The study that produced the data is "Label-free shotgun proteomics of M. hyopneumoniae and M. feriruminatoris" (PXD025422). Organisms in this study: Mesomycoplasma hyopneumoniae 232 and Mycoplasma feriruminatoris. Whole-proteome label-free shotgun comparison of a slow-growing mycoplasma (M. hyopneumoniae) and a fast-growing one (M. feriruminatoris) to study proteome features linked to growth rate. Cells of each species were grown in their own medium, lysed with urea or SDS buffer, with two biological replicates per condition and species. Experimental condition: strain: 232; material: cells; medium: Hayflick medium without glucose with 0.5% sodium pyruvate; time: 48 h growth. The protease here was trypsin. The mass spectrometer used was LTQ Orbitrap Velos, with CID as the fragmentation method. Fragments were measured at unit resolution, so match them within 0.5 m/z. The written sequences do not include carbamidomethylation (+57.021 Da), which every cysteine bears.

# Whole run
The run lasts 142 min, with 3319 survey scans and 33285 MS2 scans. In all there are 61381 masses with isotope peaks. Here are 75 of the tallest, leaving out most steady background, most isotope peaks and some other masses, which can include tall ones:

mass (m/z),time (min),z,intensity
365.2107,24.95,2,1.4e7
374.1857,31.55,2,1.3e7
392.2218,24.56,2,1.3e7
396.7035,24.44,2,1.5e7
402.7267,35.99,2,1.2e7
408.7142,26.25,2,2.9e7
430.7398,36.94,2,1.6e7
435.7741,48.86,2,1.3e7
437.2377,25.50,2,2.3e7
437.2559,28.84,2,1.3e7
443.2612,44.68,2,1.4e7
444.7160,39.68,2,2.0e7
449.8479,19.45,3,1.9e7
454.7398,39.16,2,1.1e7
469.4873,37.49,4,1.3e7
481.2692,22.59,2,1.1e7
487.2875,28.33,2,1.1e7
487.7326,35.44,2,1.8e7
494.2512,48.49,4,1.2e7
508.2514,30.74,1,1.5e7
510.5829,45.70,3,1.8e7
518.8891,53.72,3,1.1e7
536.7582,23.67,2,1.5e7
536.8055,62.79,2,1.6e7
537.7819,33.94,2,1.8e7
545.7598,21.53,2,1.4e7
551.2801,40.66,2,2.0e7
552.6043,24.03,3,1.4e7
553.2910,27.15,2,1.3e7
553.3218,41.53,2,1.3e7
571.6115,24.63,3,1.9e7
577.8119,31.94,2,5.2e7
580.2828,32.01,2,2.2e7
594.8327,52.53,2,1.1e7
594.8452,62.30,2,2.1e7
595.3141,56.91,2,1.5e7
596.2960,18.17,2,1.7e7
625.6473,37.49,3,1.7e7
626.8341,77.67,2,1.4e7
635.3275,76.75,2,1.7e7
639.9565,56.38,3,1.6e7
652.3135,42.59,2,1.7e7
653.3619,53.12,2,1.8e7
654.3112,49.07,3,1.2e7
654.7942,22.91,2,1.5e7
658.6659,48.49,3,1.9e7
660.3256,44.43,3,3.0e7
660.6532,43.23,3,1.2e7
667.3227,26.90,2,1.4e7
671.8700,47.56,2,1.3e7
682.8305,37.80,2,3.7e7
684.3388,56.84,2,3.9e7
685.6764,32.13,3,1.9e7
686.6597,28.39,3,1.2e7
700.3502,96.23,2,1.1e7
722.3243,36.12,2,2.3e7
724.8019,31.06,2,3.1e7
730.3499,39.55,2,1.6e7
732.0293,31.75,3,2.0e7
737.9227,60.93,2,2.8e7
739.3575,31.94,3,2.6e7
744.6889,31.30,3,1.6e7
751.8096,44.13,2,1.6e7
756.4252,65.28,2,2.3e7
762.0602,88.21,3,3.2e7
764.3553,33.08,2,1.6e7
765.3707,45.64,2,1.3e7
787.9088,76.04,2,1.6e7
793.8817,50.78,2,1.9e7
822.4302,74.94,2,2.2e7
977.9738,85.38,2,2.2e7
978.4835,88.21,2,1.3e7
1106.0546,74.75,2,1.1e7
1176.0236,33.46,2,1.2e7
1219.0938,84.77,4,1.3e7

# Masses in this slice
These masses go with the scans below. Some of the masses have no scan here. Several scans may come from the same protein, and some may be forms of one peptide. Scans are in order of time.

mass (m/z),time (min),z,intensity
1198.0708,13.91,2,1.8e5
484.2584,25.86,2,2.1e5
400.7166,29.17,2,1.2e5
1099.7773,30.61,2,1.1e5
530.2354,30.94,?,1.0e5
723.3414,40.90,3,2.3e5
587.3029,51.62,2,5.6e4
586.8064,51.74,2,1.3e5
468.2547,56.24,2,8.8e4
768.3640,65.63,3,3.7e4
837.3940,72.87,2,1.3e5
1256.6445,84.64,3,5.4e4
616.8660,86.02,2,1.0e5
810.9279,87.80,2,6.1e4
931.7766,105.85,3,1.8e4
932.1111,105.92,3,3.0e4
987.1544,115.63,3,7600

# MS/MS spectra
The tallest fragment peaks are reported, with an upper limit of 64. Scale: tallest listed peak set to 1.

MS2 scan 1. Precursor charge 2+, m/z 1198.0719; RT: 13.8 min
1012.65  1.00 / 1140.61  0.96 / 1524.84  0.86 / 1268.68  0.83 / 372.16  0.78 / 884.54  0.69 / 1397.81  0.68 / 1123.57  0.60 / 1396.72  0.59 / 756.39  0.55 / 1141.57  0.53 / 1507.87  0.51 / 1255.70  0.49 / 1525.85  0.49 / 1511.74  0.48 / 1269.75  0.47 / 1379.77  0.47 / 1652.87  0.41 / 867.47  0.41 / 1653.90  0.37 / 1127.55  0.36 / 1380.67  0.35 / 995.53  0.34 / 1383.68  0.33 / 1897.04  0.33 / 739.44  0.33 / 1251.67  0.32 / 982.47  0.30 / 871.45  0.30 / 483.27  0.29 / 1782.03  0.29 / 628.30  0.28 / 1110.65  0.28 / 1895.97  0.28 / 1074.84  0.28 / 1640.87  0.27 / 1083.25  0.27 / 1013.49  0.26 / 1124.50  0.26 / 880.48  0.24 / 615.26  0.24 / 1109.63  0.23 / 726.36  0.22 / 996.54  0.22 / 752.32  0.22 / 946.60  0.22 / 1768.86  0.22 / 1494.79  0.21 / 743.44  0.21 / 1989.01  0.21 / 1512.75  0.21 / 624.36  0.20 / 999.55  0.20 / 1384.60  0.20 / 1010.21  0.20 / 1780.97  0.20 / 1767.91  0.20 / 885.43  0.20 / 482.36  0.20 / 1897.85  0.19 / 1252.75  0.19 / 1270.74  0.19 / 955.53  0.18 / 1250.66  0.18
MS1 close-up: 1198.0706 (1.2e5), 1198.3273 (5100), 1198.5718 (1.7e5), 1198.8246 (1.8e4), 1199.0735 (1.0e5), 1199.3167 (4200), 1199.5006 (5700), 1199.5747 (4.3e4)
Top hit: NEKQLDFSYDSAQKNPYFAK isolated at M+2
Confidence: uncertain
Competing matches: NEKQ[Deamidated]LDFSYDSAQKNPYFAK isolated at M+1 - outside chance; N[Deamidated]EKQLDFSYDSAQKNPYFAK isolated at M+1 - outside chance; NEKQLDFSYDSAQ[Deamidated]KNPYFAK isolated at M+1 - outside chance
The extra dalton could be deamidation or an isotope peak.
Protein: Uncharacterized protein (mhp360, Q600U4, Mesomycoplasma hyopneumoniae)
Marked peaks (top candidate):
ion	m/z
b(3)	372.16
b(4)-H2O	482.36
b(4)-NH3	483.27
y(6)	739.44
y(7)	867.47
y(8)	995.53
y(8) 13C	996.54
y(11)-H2O	1250.66
y(11)	1268.68
y(11) 13C	1269.75
y(15)	1780.97

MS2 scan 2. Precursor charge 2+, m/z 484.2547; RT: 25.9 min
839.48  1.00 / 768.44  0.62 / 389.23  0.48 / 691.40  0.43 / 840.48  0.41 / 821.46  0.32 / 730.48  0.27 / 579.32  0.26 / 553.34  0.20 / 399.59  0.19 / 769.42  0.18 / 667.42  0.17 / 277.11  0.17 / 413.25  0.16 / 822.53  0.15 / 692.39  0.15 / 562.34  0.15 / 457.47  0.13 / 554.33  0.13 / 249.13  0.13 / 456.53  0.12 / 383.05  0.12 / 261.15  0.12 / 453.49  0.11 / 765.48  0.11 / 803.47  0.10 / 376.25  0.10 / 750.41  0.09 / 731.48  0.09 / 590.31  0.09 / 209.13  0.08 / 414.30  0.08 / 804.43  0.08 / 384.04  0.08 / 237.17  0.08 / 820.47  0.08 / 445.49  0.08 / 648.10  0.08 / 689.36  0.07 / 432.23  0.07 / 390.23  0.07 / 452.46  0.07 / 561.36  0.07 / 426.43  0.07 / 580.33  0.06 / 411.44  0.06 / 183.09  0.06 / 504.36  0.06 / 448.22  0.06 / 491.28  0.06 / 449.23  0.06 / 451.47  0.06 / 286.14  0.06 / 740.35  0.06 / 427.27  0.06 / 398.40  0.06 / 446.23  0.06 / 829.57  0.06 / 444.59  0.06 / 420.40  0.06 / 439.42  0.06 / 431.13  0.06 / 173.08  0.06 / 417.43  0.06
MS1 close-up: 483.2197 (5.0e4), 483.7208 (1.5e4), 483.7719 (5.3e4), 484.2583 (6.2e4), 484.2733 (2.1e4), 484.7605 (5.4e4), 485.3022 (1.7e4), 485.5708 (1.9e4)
Top hit: KATYDLEK
Confidence: probable
Competing matches: none
Protein: Ascorbate-specific PTS system EIIA component (mhp573, Q5ZZY4, Mesomycoplasma hyopneumoniae)
Marked peaks:
ion	m/z
b(2)-NH3	183.09
y(3)	389.23
y(3) 13C	390.23
y(7)++	420.40
b(4)-H2O	446.23
y(4)	504.36
b(5)-H2O	561.36
b(5)-NH3	562.34
b(5)	579.32
b(5) 13C	580.33
y(5)	667.42
y(6)-H2O	750.41
y(6)	768.44
y(6) 13C	769.42
b(7)-H2O	803.47
b(7)	821.46
b(7) 13C	822.53
y(7)	839.48
y(7) 13C	840.48

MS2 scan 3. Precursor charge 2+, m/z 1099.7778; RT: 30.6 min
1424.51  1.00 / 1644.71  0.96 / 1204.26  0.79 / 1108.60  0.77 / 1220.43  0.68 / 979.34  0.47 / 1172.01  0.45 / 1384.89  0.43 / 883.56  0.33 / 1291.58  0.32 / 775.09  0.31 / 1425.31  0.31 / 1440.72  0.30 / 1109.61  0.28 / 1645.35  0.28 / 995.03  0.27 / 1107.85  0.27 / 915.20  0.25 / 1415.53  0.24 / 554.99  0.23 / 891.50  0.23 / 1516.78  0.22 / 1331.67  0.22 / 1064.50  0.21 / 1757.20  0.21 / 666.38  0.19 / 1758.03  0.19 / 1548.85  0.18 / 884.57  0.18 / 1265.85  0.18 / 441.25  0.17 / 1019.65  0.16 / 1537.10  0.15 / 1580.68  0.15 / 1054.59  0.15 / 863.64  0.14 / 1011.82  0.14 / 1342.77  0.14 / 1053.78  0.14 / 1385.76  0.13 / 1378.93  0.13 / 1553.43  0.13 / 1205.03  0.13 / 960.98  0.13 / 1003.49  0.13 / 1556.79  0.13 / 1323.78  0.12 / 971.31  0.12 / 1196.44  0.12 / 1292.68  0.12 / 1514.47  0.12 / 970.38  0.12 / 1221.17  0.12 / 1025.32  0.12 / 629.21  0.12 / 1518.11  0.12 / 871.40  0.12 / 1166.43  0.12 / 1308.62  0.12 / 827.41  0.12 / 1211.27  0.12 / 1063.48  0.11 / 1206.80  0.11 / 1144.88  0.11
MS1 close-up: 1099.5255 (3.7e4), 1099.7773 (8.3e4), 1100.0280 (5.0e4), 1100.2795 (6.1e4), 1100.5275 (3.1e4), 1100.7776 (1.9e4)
Top hit: no reliable match

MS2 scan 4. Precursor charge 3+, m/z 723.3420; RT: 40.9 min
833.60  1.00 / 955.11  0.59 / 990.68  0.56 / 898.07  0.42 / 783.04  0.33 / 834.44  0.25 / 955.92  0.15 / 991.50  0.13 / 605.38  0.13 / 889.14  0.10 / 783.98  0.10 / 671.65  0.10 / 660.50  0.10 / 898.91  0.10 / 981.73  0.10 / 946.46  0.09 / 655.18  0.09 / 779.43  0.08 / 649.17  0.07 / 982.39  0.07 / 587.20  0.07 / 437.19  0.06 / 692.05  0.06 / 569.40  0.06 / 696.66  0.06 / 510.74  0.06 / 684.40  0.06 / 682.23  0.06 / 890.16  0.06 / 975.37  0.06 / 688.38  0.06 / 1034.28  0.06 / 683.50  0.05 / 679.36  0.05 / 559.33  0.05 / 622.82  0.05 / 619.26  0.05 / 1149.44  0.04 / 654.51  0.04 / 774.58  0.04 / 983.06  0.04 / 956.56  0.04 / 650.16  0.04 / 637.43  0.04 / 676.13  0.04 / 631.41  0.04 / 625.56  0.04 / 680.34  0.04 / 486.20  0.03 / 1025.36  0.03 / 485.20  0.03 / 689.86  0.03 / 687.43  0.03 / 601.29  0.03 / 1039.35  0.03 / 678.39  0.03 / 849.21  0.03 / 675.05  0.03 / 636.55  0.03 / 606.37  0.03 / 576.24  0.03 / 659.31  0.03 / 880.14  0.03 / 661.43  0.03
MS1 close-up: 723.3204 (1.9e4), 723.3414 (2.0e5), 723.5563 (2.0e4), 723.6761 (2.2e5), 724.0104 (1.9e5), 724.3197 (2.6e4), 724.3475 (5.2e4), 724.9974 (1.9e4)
Top hit: TSANETEPEAYRNENLTTK
Confidence: secure
Competing matches: none
Protein: DUF1410 domain-containing protein (mhp447, Q600K8, Mesomycoplasma hyopneumoniae)
Marked peaks:
ion	m/z
b(5)-H2O	485.20
b(5)-NH3	486.20
y(10)++	605.38
y(13)++	783.04
y(14)++	833.60
y(15)-H2O++	889.14
y(15)++	898.07
y(16)++	955.11
y(17)-H2O++	981.73
y(17)++	990.68

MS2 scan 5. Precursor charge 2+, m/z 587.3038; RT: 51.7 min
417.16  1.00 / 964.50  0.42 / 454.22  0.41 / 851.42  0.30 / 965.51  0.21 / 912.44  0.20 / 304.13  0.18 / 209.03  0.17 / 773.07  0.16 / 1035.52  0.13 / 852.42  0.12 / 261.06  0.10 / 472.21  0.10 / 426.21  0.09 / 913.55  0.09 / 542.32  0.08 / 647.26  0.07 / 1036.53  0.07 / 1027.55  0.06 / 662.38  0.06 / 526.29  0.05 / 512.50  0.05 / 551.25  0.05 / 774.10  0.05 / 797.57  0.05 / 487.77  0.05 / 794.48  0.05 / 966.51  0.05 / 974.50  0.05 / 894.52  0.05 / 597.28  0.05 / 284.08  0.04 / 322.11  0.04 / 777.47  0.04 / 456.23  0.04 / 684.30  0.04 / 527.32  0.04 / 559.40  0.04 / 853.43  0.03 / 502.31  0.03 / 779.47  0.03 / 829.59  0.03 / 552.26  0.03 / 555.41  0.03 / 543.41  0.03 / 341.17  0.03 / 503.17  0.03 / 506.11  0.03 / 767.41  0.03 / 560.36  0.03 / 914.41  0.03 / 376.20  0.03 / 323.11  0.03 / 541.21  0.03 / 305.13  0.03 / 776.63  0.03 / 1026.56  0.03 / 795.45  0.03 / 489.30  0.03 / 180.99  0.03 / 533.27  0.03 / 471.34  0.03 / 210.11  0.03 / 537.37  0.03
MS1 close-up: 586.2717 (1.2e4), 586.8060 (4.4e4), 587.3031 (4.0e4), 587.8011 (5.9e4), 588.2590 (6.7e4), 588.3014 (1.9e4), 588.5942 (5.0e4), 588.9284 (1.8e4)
Top hit: HALGFASLDNK isolated at M+1
Confidence: probable
Competing matches: none
Protein: PTS EIIA type-1 domain-containing protein (mhp629, Q5ZZS8, Mesomycoplasma hyopneumoniae)
Marked peaks:
ion	m/z
b(2)	209.03
y(2)	261.06
b(3)-H2O	304.13
b(3)	322.11
y(3)	376.20
y(8)-H2O++	417.16
y(8)++	426.21
y(4)-H2O	471.34
y(4)-NH3	472.21
y(4)	489.30
b(5)	526.29
b(6)	597.28
y(6)	647.26
b(7)	684.30
b(8)-H2O	779.47
y(7)	794.48
y(7) 13C	795.45
y(8)	851.42
y(8) 13C	852.42
b(9)-H2O	894.52
b(9)	912.44
b(9) 13C	913.55
y(9)	964.50
y(9) 13C	965.51
b(10)	1026.56
y(10)	1035.52
y(10) 13C	1036.53

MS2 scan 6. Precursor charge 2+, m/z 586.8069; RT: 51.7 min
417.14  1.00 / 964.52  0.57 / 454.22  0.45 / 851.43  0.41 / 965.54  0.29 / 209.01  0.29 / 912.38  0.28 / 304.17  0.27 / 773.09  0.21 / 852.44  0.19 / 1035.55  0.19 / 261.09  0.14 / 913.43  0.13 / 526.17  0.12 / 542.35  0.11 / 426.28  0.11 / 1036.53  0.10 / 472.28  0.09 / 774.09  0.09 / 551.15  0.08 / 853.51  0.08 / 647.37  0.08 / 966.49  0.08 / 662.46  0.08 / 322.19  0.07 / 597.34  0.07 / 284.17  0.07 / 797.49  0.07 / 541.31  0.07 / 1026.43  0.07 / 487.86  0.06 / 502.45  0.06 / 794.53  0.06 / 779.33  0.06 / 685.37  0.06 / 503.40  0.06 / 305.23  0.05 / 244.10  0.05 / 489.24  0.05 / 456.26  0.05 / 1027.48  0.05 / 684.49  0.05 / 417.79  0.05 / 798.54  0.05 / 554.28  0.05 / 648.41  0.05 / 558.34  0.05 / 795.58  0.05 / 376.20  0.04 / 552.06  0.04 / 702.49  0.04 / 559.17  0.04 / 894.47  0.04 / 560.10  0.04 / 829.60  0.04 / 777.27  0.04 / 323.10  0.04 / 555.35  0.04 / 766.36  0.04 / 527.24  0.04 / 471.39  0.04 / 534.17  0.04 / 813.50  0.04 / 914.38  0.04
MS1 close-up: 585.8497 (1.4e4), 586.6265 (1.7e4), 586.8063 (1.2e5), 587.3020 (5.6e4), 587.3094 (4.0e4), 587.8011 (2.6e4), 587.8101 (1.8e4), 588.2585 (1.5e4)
Top hit: HALGFASLDNK
Confidence: secure
Competing matches: none
Protein: PTS EIIA type-1 domain-containing protein (mhp629, Q5ZZS8, Mesomycoplasma hyopneumoniae)
Marked peaks:
ion	m/z
b(2)	209.01
y(2)-NH3	244.10
y(2)	261.09
b(3)-H2O	304.17
b(3)	322.19
y(3)	376.20
y(8)-H2O++	417.14
y(8)++	426.28
y(4)-NH3	472.28
y(4)	489.24
b(5)	526.17
b(5) 13C	527.24
y(5)-H2O	558.34
b(6)	597.34
y(6)	647.37
b(7)	684.49
b(8)-H2O	779.33
y(7)	794.53
b(8)	797.49
y(8)	851.43
y(8) 13C	852.44
b(9)-H2O	894.47
b(9)	912.38
b(9) 13C	913.43
y(9)	964.52
y(9) 13C	965.54
b(10)	1026.43
b(10) 13C	1027.48
y(10)	1035.55
y(10) 13C	1036.53

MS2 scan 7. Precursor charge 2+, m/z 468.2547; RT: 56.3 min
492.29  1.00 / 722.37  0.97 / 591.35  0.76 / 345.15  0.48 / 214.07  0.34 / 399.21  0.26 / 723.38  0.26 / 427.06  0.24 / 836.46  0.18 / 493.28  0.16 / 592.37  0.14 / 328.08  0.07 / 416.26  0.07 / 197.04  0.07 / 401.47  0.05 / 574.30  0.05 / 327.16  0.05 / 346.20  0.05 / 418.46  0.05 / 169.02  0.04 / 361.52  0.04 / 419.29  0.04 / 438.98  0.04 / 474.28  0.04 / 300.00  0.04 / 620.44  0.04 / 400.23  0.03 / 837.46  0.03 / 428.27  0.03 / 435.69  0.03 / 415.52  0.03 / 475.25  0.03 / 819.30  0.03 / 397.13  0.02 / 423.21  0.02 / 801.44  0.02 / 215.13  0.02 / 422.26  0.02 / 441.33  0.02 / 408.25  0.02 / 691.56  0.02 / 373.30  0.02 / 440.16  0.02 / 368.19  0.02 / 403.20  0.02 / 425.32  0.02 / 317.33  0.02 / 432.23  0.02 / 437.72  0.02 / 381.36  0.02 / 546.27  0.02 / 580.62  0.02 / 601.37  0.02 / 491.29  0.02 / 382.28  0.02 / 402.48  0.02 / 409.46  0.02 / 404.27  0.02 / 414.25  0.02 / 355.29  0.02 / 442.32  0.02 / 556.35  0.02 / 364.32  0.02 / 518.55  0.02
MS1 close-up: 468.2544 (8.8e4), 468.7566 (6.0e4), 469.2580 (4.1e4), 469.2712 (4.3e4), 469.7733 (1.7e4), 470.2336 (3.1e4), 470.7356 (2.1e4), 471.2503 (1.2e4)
Top hit: VNMVFPTK
Confidence: secure
Competing matches: none
Protein: PTS EIIA type-1 domain-containing protein (mhp629, Q5ZZS8, Mesomycoplasma hyopneumoniae)
Marked peaks:
ion	m/z
b(2)-NH3	197.04
b(2)	214.07
b(3)-NH3	328.08
b(3) or y(3)	345.15
a(4)	416.26
b(4)-NH3	427.06
y(4)-H2O	474.28
y(4)	492.29
y(4) 13C	493.28
y(5)	591.35
y(5) 13C	592.37
y(6)	722.37
y(6) 13C	723.38
y(7)	836.46
y(7) 13C	837.46

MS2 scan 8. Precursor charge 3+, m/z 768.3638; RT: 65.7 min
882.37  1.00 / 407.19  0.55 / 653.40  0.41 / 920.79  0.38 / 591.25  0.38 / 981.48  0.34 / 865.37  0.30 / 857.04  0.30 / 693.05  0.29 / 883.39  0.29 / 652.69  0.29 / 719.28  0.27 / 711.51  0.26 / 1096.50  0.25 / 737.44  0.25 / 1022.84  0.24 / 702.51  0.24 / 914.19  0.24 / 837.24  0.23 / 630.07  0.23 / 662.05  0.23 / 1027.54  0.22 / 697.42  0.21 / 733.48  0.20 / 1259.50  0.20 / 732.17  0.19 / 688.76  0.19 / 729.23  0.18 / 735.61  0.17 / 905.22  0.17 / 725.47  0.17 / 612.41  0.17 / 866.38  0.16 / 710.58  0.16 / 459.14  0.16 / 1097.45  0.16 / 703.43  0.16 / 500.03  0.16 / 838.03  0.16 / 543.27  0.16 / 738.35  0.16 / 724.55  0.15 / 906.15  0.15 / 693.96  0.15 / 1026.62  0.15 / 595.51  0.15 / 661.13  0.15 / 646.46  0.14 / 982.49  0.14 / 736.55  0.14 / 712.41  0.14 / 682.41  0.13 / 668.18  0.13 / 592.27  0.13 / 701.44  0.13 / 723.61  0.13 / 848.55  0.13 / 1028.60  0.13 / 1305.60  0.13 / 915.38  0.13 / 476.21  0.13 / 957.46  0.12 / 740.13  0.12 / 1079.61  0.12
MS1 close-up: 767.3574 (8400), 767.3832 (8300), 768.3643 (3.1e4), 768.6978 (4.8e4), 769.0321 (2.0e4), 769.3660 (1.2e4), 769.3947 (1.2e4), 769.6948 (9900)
Top hit: QMNQKPFGIYDVQYDQNSK
Confidence: probable
Competing matches: none
Protein: DUF1410 domain-containing protein (mhp447, Q600K8, Mesomycoplasma hyopneumoniae)
Marked peaks:
ion	m/z
y(4)	476.21
y(5)	591.25
y(5) 13C	592.27
b(11)++	662.05
b(12)-H2O++	702.51
b(12)++	711.51
b(14)++	857.04
y(7)-NH3	865.37
y(7)-NH3 13C	866.38
y(7)	882.37
y(7) 13C	883.39
y(8)	981.48
y(8) 13C	982.49
y(9)	1096.50
y(9) 13C	1097.45
y(10)	1259.50

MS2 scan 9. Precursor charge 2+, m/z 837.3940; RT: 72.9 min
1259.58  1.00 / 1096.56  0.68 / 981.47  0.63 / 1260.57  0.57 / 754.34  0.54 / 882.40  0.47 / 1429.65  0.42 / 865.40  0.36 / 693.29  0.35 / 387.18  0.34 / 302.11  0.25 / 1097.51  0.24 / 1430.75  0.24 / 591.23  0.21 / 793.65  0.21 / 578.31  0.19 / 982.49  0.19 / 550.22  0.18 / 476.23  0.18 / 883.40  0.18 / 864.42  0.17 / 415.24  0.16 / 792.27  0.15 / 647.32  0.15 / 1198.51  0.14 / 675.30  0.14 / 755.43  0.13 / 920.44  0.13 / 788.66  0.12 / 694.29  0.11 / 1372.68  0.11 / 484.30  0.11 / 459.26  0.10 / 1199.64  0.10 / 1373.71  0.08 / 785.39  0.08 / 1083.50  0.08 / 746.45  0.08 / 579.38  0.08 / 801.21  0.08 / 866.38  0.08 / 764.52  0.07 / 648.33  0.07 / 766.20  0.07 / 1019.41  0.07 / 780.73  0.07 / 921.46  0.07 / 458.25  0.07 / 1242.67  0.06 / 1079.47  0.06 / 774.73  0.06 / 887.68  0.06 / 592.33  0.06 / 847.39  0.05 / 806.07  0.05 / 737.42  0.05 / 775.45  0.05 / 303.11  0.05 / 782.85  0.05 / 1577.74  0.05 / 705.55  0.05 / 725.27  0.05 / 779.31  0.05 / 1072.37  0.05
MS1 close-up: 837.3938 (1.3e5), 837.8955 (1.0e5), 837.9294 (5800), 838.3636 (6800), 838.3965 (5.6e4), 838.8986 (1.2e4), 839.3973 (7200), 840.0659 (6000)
Compared with scan 8, the neutral mass is about 629.30 Da lighter. Recurring here: that scan's y(4), y(5), y(7), y(8), y(9) and y(10).
Top hit: PFGIYDVQYDQNSK
Confidence: secure
Competing matches: none
Protein: DUF1410 domain-containing protein (mhp447, Q600K8, Mesomycoplasma hyopneumoniae)
Marked peaks:
ion	m/z
b(3)	302.11
a(4)	387.18
b(4)	415.24
y(4)-H2O	458.25
y(4)-NH3	459.26
y(4)	476.23
a(5)	550.22
b(5)	578.31
b(5) 13C	579.38
y(5)	591.23
y(5) 13C	592.33
b(6)-H2O	675.30
b(6)	693.29
b(6) 13C	694.29
y(6)-NH3	737.42
y(6)	754.34
y(6) 13C	755.43
b(7)	792.27
y(7)-H2O	864.42
y(7)-NH3	865.40
y(7)-NH3 13C	866.38
y(7)	882.40
y(7) 13C	883.40
b(8)	920.44
b(8) 13C	921.46
y(8)	981.47
y(8) 13C	982.49
y(9)-NH3	1079.47
b(9)	1083.50
y(9)	1096.56
y(9) 13C	1097.51
b(10)	1198.51
b(10) 13C	1199.64
y(10)-NH3	1242.67
y(10)	1259.58
y(10) 13C	1260.57
y(11)	1372.68
y(11) 13C	1373.71
y(12)	1429.65
y(12) 13C	1430.75

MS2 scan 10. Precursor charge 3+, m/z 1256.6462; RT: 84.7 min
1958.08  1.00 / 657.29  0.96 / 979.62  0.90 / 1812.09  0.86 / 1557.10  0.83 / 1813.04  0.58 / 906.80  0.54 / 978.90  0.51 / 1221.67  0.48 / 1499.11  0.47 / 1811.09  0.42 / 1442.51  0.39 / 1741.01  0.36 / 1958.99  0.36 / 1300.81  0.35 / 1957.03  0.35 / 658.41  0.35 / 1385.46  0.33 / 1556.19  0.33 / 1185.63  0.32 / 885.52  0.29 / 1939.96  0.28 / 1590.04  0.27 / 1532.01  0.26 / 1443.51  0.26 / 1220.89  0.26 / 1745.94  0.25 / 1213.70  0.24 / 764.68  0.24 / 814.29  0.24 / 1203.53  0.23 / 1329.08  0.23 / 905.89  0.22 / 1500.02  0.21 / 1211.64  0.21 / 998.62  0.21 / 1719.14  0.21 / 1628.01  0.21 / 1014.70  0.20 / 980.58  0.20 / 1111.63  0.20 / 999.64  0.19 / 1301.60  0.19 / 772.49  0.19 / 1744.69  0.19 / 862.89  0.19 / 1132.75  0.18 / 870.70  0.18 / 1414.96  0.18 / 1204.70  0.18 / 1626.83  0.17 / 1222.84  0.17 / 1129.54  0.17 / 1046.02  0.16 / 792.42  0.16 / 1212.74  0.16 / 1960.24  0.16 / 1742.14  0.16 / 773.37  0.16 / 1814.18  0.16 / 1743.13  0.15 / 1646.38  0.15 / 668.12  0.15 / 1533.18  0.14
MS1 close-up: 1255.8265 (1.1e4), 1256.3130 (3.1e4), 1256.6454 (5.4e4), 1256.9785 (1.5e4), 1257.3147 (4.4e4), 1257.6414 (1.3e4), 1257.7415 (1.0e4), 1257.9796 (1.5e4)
Top hit: none found

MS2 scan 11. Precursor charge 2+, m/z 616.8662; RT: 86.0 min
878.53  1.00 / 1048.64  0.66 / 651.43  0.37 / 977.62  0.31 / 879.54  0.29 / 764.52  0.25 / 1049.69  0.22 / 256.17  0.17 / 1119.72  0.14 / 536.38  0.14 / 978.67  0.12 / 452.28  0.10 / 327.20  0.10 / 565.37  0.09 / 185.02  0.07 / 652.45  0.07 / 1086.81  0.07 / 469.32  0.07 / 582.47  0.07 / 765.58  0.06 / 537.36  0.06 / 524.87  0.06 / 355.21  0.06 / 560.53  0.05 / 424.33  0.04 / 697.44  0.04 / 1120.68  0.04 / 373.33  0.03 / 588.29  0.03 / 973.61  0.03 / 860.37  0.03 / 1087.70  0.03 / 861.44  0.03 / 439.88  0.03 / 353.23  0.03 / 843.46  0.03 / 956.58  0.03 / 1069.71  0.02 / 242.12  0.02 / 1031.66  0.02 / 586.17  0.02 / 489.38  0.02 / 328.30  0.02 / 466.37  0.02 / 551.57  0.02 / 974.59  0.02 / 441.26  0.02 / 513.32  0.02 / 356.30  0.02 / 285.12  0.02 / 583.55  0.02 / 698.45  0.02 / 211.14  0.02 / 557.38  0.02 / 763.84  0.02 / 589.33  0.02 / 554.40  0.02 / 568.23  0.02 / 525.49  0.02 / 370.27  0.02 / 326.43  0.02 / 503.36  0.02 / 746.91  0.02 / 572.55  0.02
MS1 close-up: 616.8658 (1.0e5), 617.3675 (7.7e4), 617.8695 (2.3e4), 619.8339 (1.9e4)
Top hit: IAAVNLDYLIK
Confidence: secure
Competing matches: none
Protein: PTS EIIA type-1 domain-containing protein (mhp629, Q5ZZS8, Mesomycoplasma hyopneumoniae)
Marked peaks:
ion	m/z
b(2)	185.02
b(3)	256.17
a(4)	327.20
b(4)	355.21
y(3)	373.33
y(7)++	439.88
b(5)-NH3	452.28
b(5)	469.32
y(8)++	489.38
y(9)++	524.87
y(4)	536.38
y(4) 13C	537.36
y(10)++	560.53
b(6)-NH3	565.37
b(6)	582.47
b(6) 13C	583.55
y(5)	651.43
y(5) 13C	652.45
b(7)	697.44
b(7) 13C	698.45
y(6)	764.52
y(6) 13C	765.58
b(8)-NH3	843.46
y(7)	878.53
y(7) 13C	879.54
b(9)-NH3	956.58
b(9)	973.61
b(9) 13C	974.59
y(8)	977.62
y(8) 13C	978.67
y(9)-NH3	1031.66
y(9)	1048.64
y(9) 13C	1049.69
b(10)-NH3	1069.71
y(10)	1119.72
y(10) 13C	1120.68

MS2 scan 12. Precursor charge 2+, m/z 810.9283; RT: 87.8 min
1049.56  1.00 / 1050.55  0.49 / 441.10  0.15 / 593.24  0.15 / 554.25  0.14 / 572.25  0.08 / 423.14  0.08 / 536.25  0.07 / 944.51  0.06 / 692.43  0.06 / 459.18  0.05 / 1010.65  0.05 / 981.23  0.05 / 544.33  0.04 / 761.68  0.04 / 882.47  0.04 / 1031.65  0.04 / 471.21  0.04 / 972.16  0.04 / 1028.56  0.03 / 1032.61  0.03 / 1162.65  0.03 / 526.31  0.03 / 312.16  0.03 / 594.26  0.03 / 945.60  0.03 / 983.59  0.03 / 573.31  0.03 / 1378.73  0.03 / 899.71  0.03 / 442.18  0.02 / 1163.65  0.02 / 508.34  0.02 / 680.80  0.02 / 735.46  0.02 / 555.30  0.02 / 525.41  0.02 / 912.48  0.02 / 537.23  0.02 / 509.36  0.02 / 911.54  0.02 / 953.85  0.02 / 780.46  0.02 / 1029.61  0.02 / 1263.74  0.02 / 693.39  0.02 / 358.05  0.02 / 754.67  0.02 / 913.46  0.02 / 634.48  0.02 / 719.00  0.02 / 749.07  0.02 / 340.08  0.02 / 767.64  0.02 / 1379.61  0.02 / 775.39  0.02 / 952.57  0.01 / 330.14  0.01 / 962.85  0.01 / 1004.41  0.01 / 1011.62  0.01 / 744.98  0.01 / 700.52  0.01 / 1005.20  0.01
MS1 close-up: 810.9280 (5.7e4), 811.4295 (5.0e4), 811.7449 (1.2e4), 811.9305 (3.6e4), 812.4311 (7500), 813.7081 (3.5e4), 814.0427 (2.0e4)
Top hit: EIDTIPFLVGTSNKS
Confidence: secure
Competing matches: none
Protein: PTS EIIA type-1 domain-containing protein (mhp629, Q5ZZS8, Mesomycoplasma hyopneumoniae)
Marked peaks:
ion	m/z
b(4)-H2O	441.10
b(4)	459.18
y(10)++	525.41
y(5)	536.25
y(5) 13C	537.23
a(5)	544.33
b(5)-H2O	554.25
b(5)	572.25
b(5) 13C	573.31
y(6)	593.24
y(6) 13C	594.26
y(7)	692.43
y(7) 13C	693.39
b(8)-NH3	912.48
b(9)-H2O	1010.65
b(9)-H2O 13C	1011.62
b(9)	1028.56
b(9) 13C	1029.61
y(10)-H2O	1031.65
y(10)	1049.56
y(10) 13C	1050.55
y(11)	1162.65
y(11) 13C	1163.65
y(13)	1378.73
y(13) 13C	1379.61

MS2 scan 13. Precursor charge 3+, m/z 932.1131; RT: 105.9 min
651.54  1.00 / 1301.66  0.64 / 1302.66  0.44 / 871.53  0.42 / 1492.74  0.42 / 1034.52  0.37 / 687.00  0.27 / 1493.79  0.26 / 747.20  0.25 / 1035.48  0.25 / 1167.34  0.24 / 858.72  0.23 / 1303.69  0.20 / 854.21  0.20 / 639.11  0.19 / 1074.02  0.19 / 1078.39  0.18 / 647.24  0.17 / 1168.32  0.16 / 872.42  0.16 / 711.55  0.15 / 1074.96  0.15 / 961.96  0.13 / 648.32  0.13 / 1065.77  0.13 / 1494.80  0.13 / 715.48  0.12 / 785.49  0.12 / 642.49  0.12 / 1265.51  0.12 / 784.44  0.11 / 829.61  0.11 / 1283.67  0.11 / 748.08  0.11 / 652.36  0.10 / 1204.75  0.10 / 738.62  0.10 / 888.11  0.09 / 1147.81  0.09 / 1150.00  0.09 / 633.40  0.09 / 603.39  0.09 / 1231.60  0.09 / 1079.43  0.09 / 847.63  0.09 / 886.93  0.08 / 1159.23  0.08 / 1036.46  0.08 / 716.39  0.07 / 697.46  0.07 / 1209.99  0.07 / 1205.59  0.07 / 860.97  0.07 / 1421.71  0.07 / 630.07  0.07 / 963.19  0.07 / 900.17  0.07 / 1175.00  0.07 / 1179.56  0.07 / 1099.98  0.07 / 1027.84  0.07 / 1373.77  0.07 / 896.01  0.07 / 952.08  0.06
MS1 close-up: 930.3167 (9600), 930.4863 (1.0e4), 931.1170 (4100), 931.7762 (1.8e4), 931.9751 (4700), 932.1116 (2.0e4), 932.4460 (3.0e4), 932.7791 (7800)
Top hit: TDPFWGNIFTNQAPGLYSSNTFSTK isolated at M+1
Confidence: secure
Competing matches: none
Protein: DUF1410 domain-containing protein (mhp447, Q600K8, Mesomycoplasma hyopneumoniae)
Marked peaks:
ion	m/z
y(12)-H2O++	642.49
b(5)	647.24
y(12)++	651.54
y(13)++	687.00
y(6)	697.46
b(12)++	711.55
b(13)++	747.20
y(7)	784.44
y(16)++	858.72
y(8)	871.53
y(8) 13C	872.42
b(17)++	961.96
y(9)	1034.52
y(9) 13C	1035.48
y(20)++	1074.02
b(9)	1078.39
b(9) 13C	1079.43
y(21)++	1167.34
b(10)	1179.56
y(11)	1204.75
y(11) 13C	1205.59
y(12)-H2O	1283.67
y(12)	1301.66
y(12) 13C	1302.66
b(12)	1421.71
b(13)	1492.74
b(13) 13C	1493.79

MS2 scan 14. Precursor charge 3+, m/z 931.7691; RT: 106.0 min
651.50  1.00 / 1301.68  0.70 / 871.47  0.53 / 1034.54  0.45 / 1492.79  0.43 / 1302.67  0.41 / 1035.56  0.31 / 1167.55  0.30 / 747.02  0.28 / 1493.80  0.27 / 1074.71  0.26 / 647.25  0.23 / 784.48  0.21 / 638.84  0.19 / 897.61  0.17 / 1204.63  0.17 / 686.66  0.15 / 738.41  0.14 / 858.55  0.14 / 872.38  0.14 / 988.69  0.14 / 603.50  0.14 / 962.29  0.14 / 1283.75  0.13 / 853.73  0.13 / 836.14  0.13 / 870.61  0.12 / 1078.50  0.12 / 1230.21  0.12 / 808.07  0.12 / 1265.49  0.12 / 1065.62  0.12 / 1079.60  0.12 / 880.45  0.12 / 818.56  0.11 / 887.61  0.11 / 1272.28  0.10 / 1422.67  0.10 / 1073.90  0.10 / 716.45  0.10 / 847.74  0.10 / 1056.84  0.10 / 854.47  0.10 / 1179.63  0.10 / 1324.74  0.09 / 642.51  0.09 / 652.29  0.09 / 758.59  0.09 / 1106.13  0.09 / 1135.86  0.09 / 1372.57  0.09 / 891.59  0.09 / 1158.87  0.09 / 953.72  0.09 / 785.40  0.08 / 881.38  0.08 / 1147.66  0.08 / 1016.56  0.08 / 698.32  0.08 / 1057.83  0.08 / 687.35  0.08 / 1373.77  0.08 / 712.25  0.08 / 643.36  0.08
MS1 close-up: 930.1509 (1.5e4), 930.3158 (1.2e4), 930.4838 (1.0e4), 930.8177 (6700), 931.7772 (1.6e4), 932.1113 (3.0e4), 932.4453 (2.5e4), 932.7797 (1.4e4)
Top hit: TDPFWGNIFTNQAPGLYSSNTFSTK
Confidence: probable
Competing matches: none
Protein: DUF1410 domain-containing protein (mhp447, Q600K8, Mesomycoplasma hyopneumoniae)
Marked peaks:
ion	m/z
b(5)	647.25
y(12)++	651.50
b(13)++	747.02
y(7)	784.48
y(7) 13C	785.40
y(15)++	808.07
y(8)-NH3	854.47
y(16)++	858.55
y(8)	871.47
y(8) 13C	872.38
b(16)++	880.45
b(17)++	962.29
y(18)++	988.69
y(9)-H2O	1016.56
y(9)	1034.54
y(9) 13C	1035.56
b(9)	1078.50
b(20)++	1106.13
y(10)	1147.66
y(21)++	1167.55
b(10)	1179.63
y(11)	1204.63
b(22)++	1230.21
y(12)	1301.68
y(12) 13C	1302.67
b(13)	1492.79
b(13) 13C	1493.80

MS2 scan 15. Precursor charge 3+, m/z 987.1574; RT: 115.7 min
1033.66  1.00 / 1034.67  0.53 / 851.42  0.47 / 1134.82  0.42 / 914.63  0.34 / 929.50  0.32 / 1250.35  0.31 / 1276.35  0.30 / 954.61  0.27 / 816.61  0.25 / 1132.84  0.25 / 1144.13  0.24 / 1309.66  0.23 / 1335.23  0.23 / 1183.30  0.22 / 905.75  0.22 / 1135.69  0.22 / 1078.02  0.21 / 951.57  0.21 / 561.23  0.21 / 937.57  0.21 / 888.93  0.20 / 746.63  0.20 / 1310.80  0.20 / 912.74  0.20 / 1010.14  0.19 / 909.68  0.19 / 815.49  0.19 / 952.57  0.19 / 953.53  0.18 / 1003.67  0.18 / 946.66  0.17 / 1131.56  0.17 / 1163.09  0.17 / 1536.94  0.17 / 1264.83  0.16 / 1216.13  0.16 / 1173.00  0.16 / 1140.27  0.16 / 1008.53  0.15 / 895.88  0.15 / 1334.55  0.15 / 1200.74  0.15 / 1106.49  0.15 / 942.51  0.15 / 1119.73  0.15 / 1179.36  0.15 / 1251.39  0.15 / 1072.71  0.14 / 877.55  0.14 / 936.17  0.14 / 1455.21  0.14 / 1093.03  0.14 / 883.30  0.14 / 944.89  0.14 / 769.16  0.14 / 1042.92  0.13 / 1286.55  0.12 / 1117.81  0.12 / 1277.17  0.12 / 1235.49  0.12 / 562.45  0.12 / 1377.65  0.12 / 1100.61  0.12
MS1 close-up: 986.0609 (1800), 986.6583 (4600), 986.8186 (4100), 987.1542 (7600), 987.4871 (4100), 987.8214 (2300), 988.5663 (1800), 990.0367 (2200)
Top hit: YILPMYNDPAMTVDAETPYVITWVR isolated at M+1
Confidence: favoured
Competing matches: none
Protein: DUF1410 domain-containing protein (mhp447, Q600K8, Mesomycoplasma hyopneumoniae), if the peptide is right
Marked peaks:
ion	m/z
y(4)	561.23
b(13)-H2O++	746.63
b(7)-H2O	877.55
b(17)-H2O++	954.61
y(8)	1033.66
y(8) 13C	1034.67
y(9)	1134.82
y(9) 13C	1135.69
b(22)++	1250.35
b(11)	1309.66
b(11) 13C	1310.80

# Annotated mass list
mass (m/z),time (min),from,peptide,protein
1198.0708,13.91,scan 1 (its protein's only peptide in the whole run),NEKQLDFSYDSAQKNPYFAK isolated at M+2 (uncertain),mhp360 (rests on one peptide)
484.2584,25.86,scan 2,KATYDLEK,mhp573
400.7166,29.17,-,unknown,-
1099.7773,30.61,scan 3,unknown,-
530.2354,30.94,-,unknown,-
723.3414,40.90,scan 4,TSANETEPEAYRNENLTTK,mhp447
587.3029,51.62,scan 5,HALGFASLDNK isolated at M+1,mhp629
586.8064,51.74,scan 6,HALGFASLDNK,mhp629
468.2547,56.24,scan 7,VNMVFPTK,mhp629
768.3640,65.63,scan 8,QMNQKPFGIYDVQYDQNSK,mhp447
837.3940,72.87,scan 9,PFGIYDVQYDQNSK,mhp447
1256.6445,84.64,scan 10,unknown,-
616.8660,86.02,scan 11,IAAVNLDYLIK,mhp629
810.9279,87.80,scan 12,EIDTIPFLVGTSNKS,mhp629
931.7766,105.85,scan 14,TDPFWGNIFTNQAPGLYSSNTFSTK,mhp447
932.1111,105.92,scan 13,TDPFWGNIFTNQAPGLYSSNTFSTK isolated at M+1,mhp447
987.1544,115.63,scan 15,YILPMYNDPAMTVDAETPYVITWVR isolated at M+1 (uncertain),"mhp447, if the peptide is right"

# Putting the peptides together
- Scans 4, 8, 9, 13 and 14: 4 peptides of DUF1410 domain-containing protein (mhp447, Q600K8, Mesomycoplasma hyopneumoniae). These scans cover residues 3714-3738, 3762-3780 and 3785-3803 of its 3969 residues. Scan 15 may belong here too.
- Scans 5, 6, 7, 11 and 12: 4 peptides of PTS EIIA type-1 domain-containing protein (mhp629, Q5ZZS8, Mesomycoplasma hyopneumoniae). These scans cover residues 91-109, 144-154 and 184-198 of its 198 residues.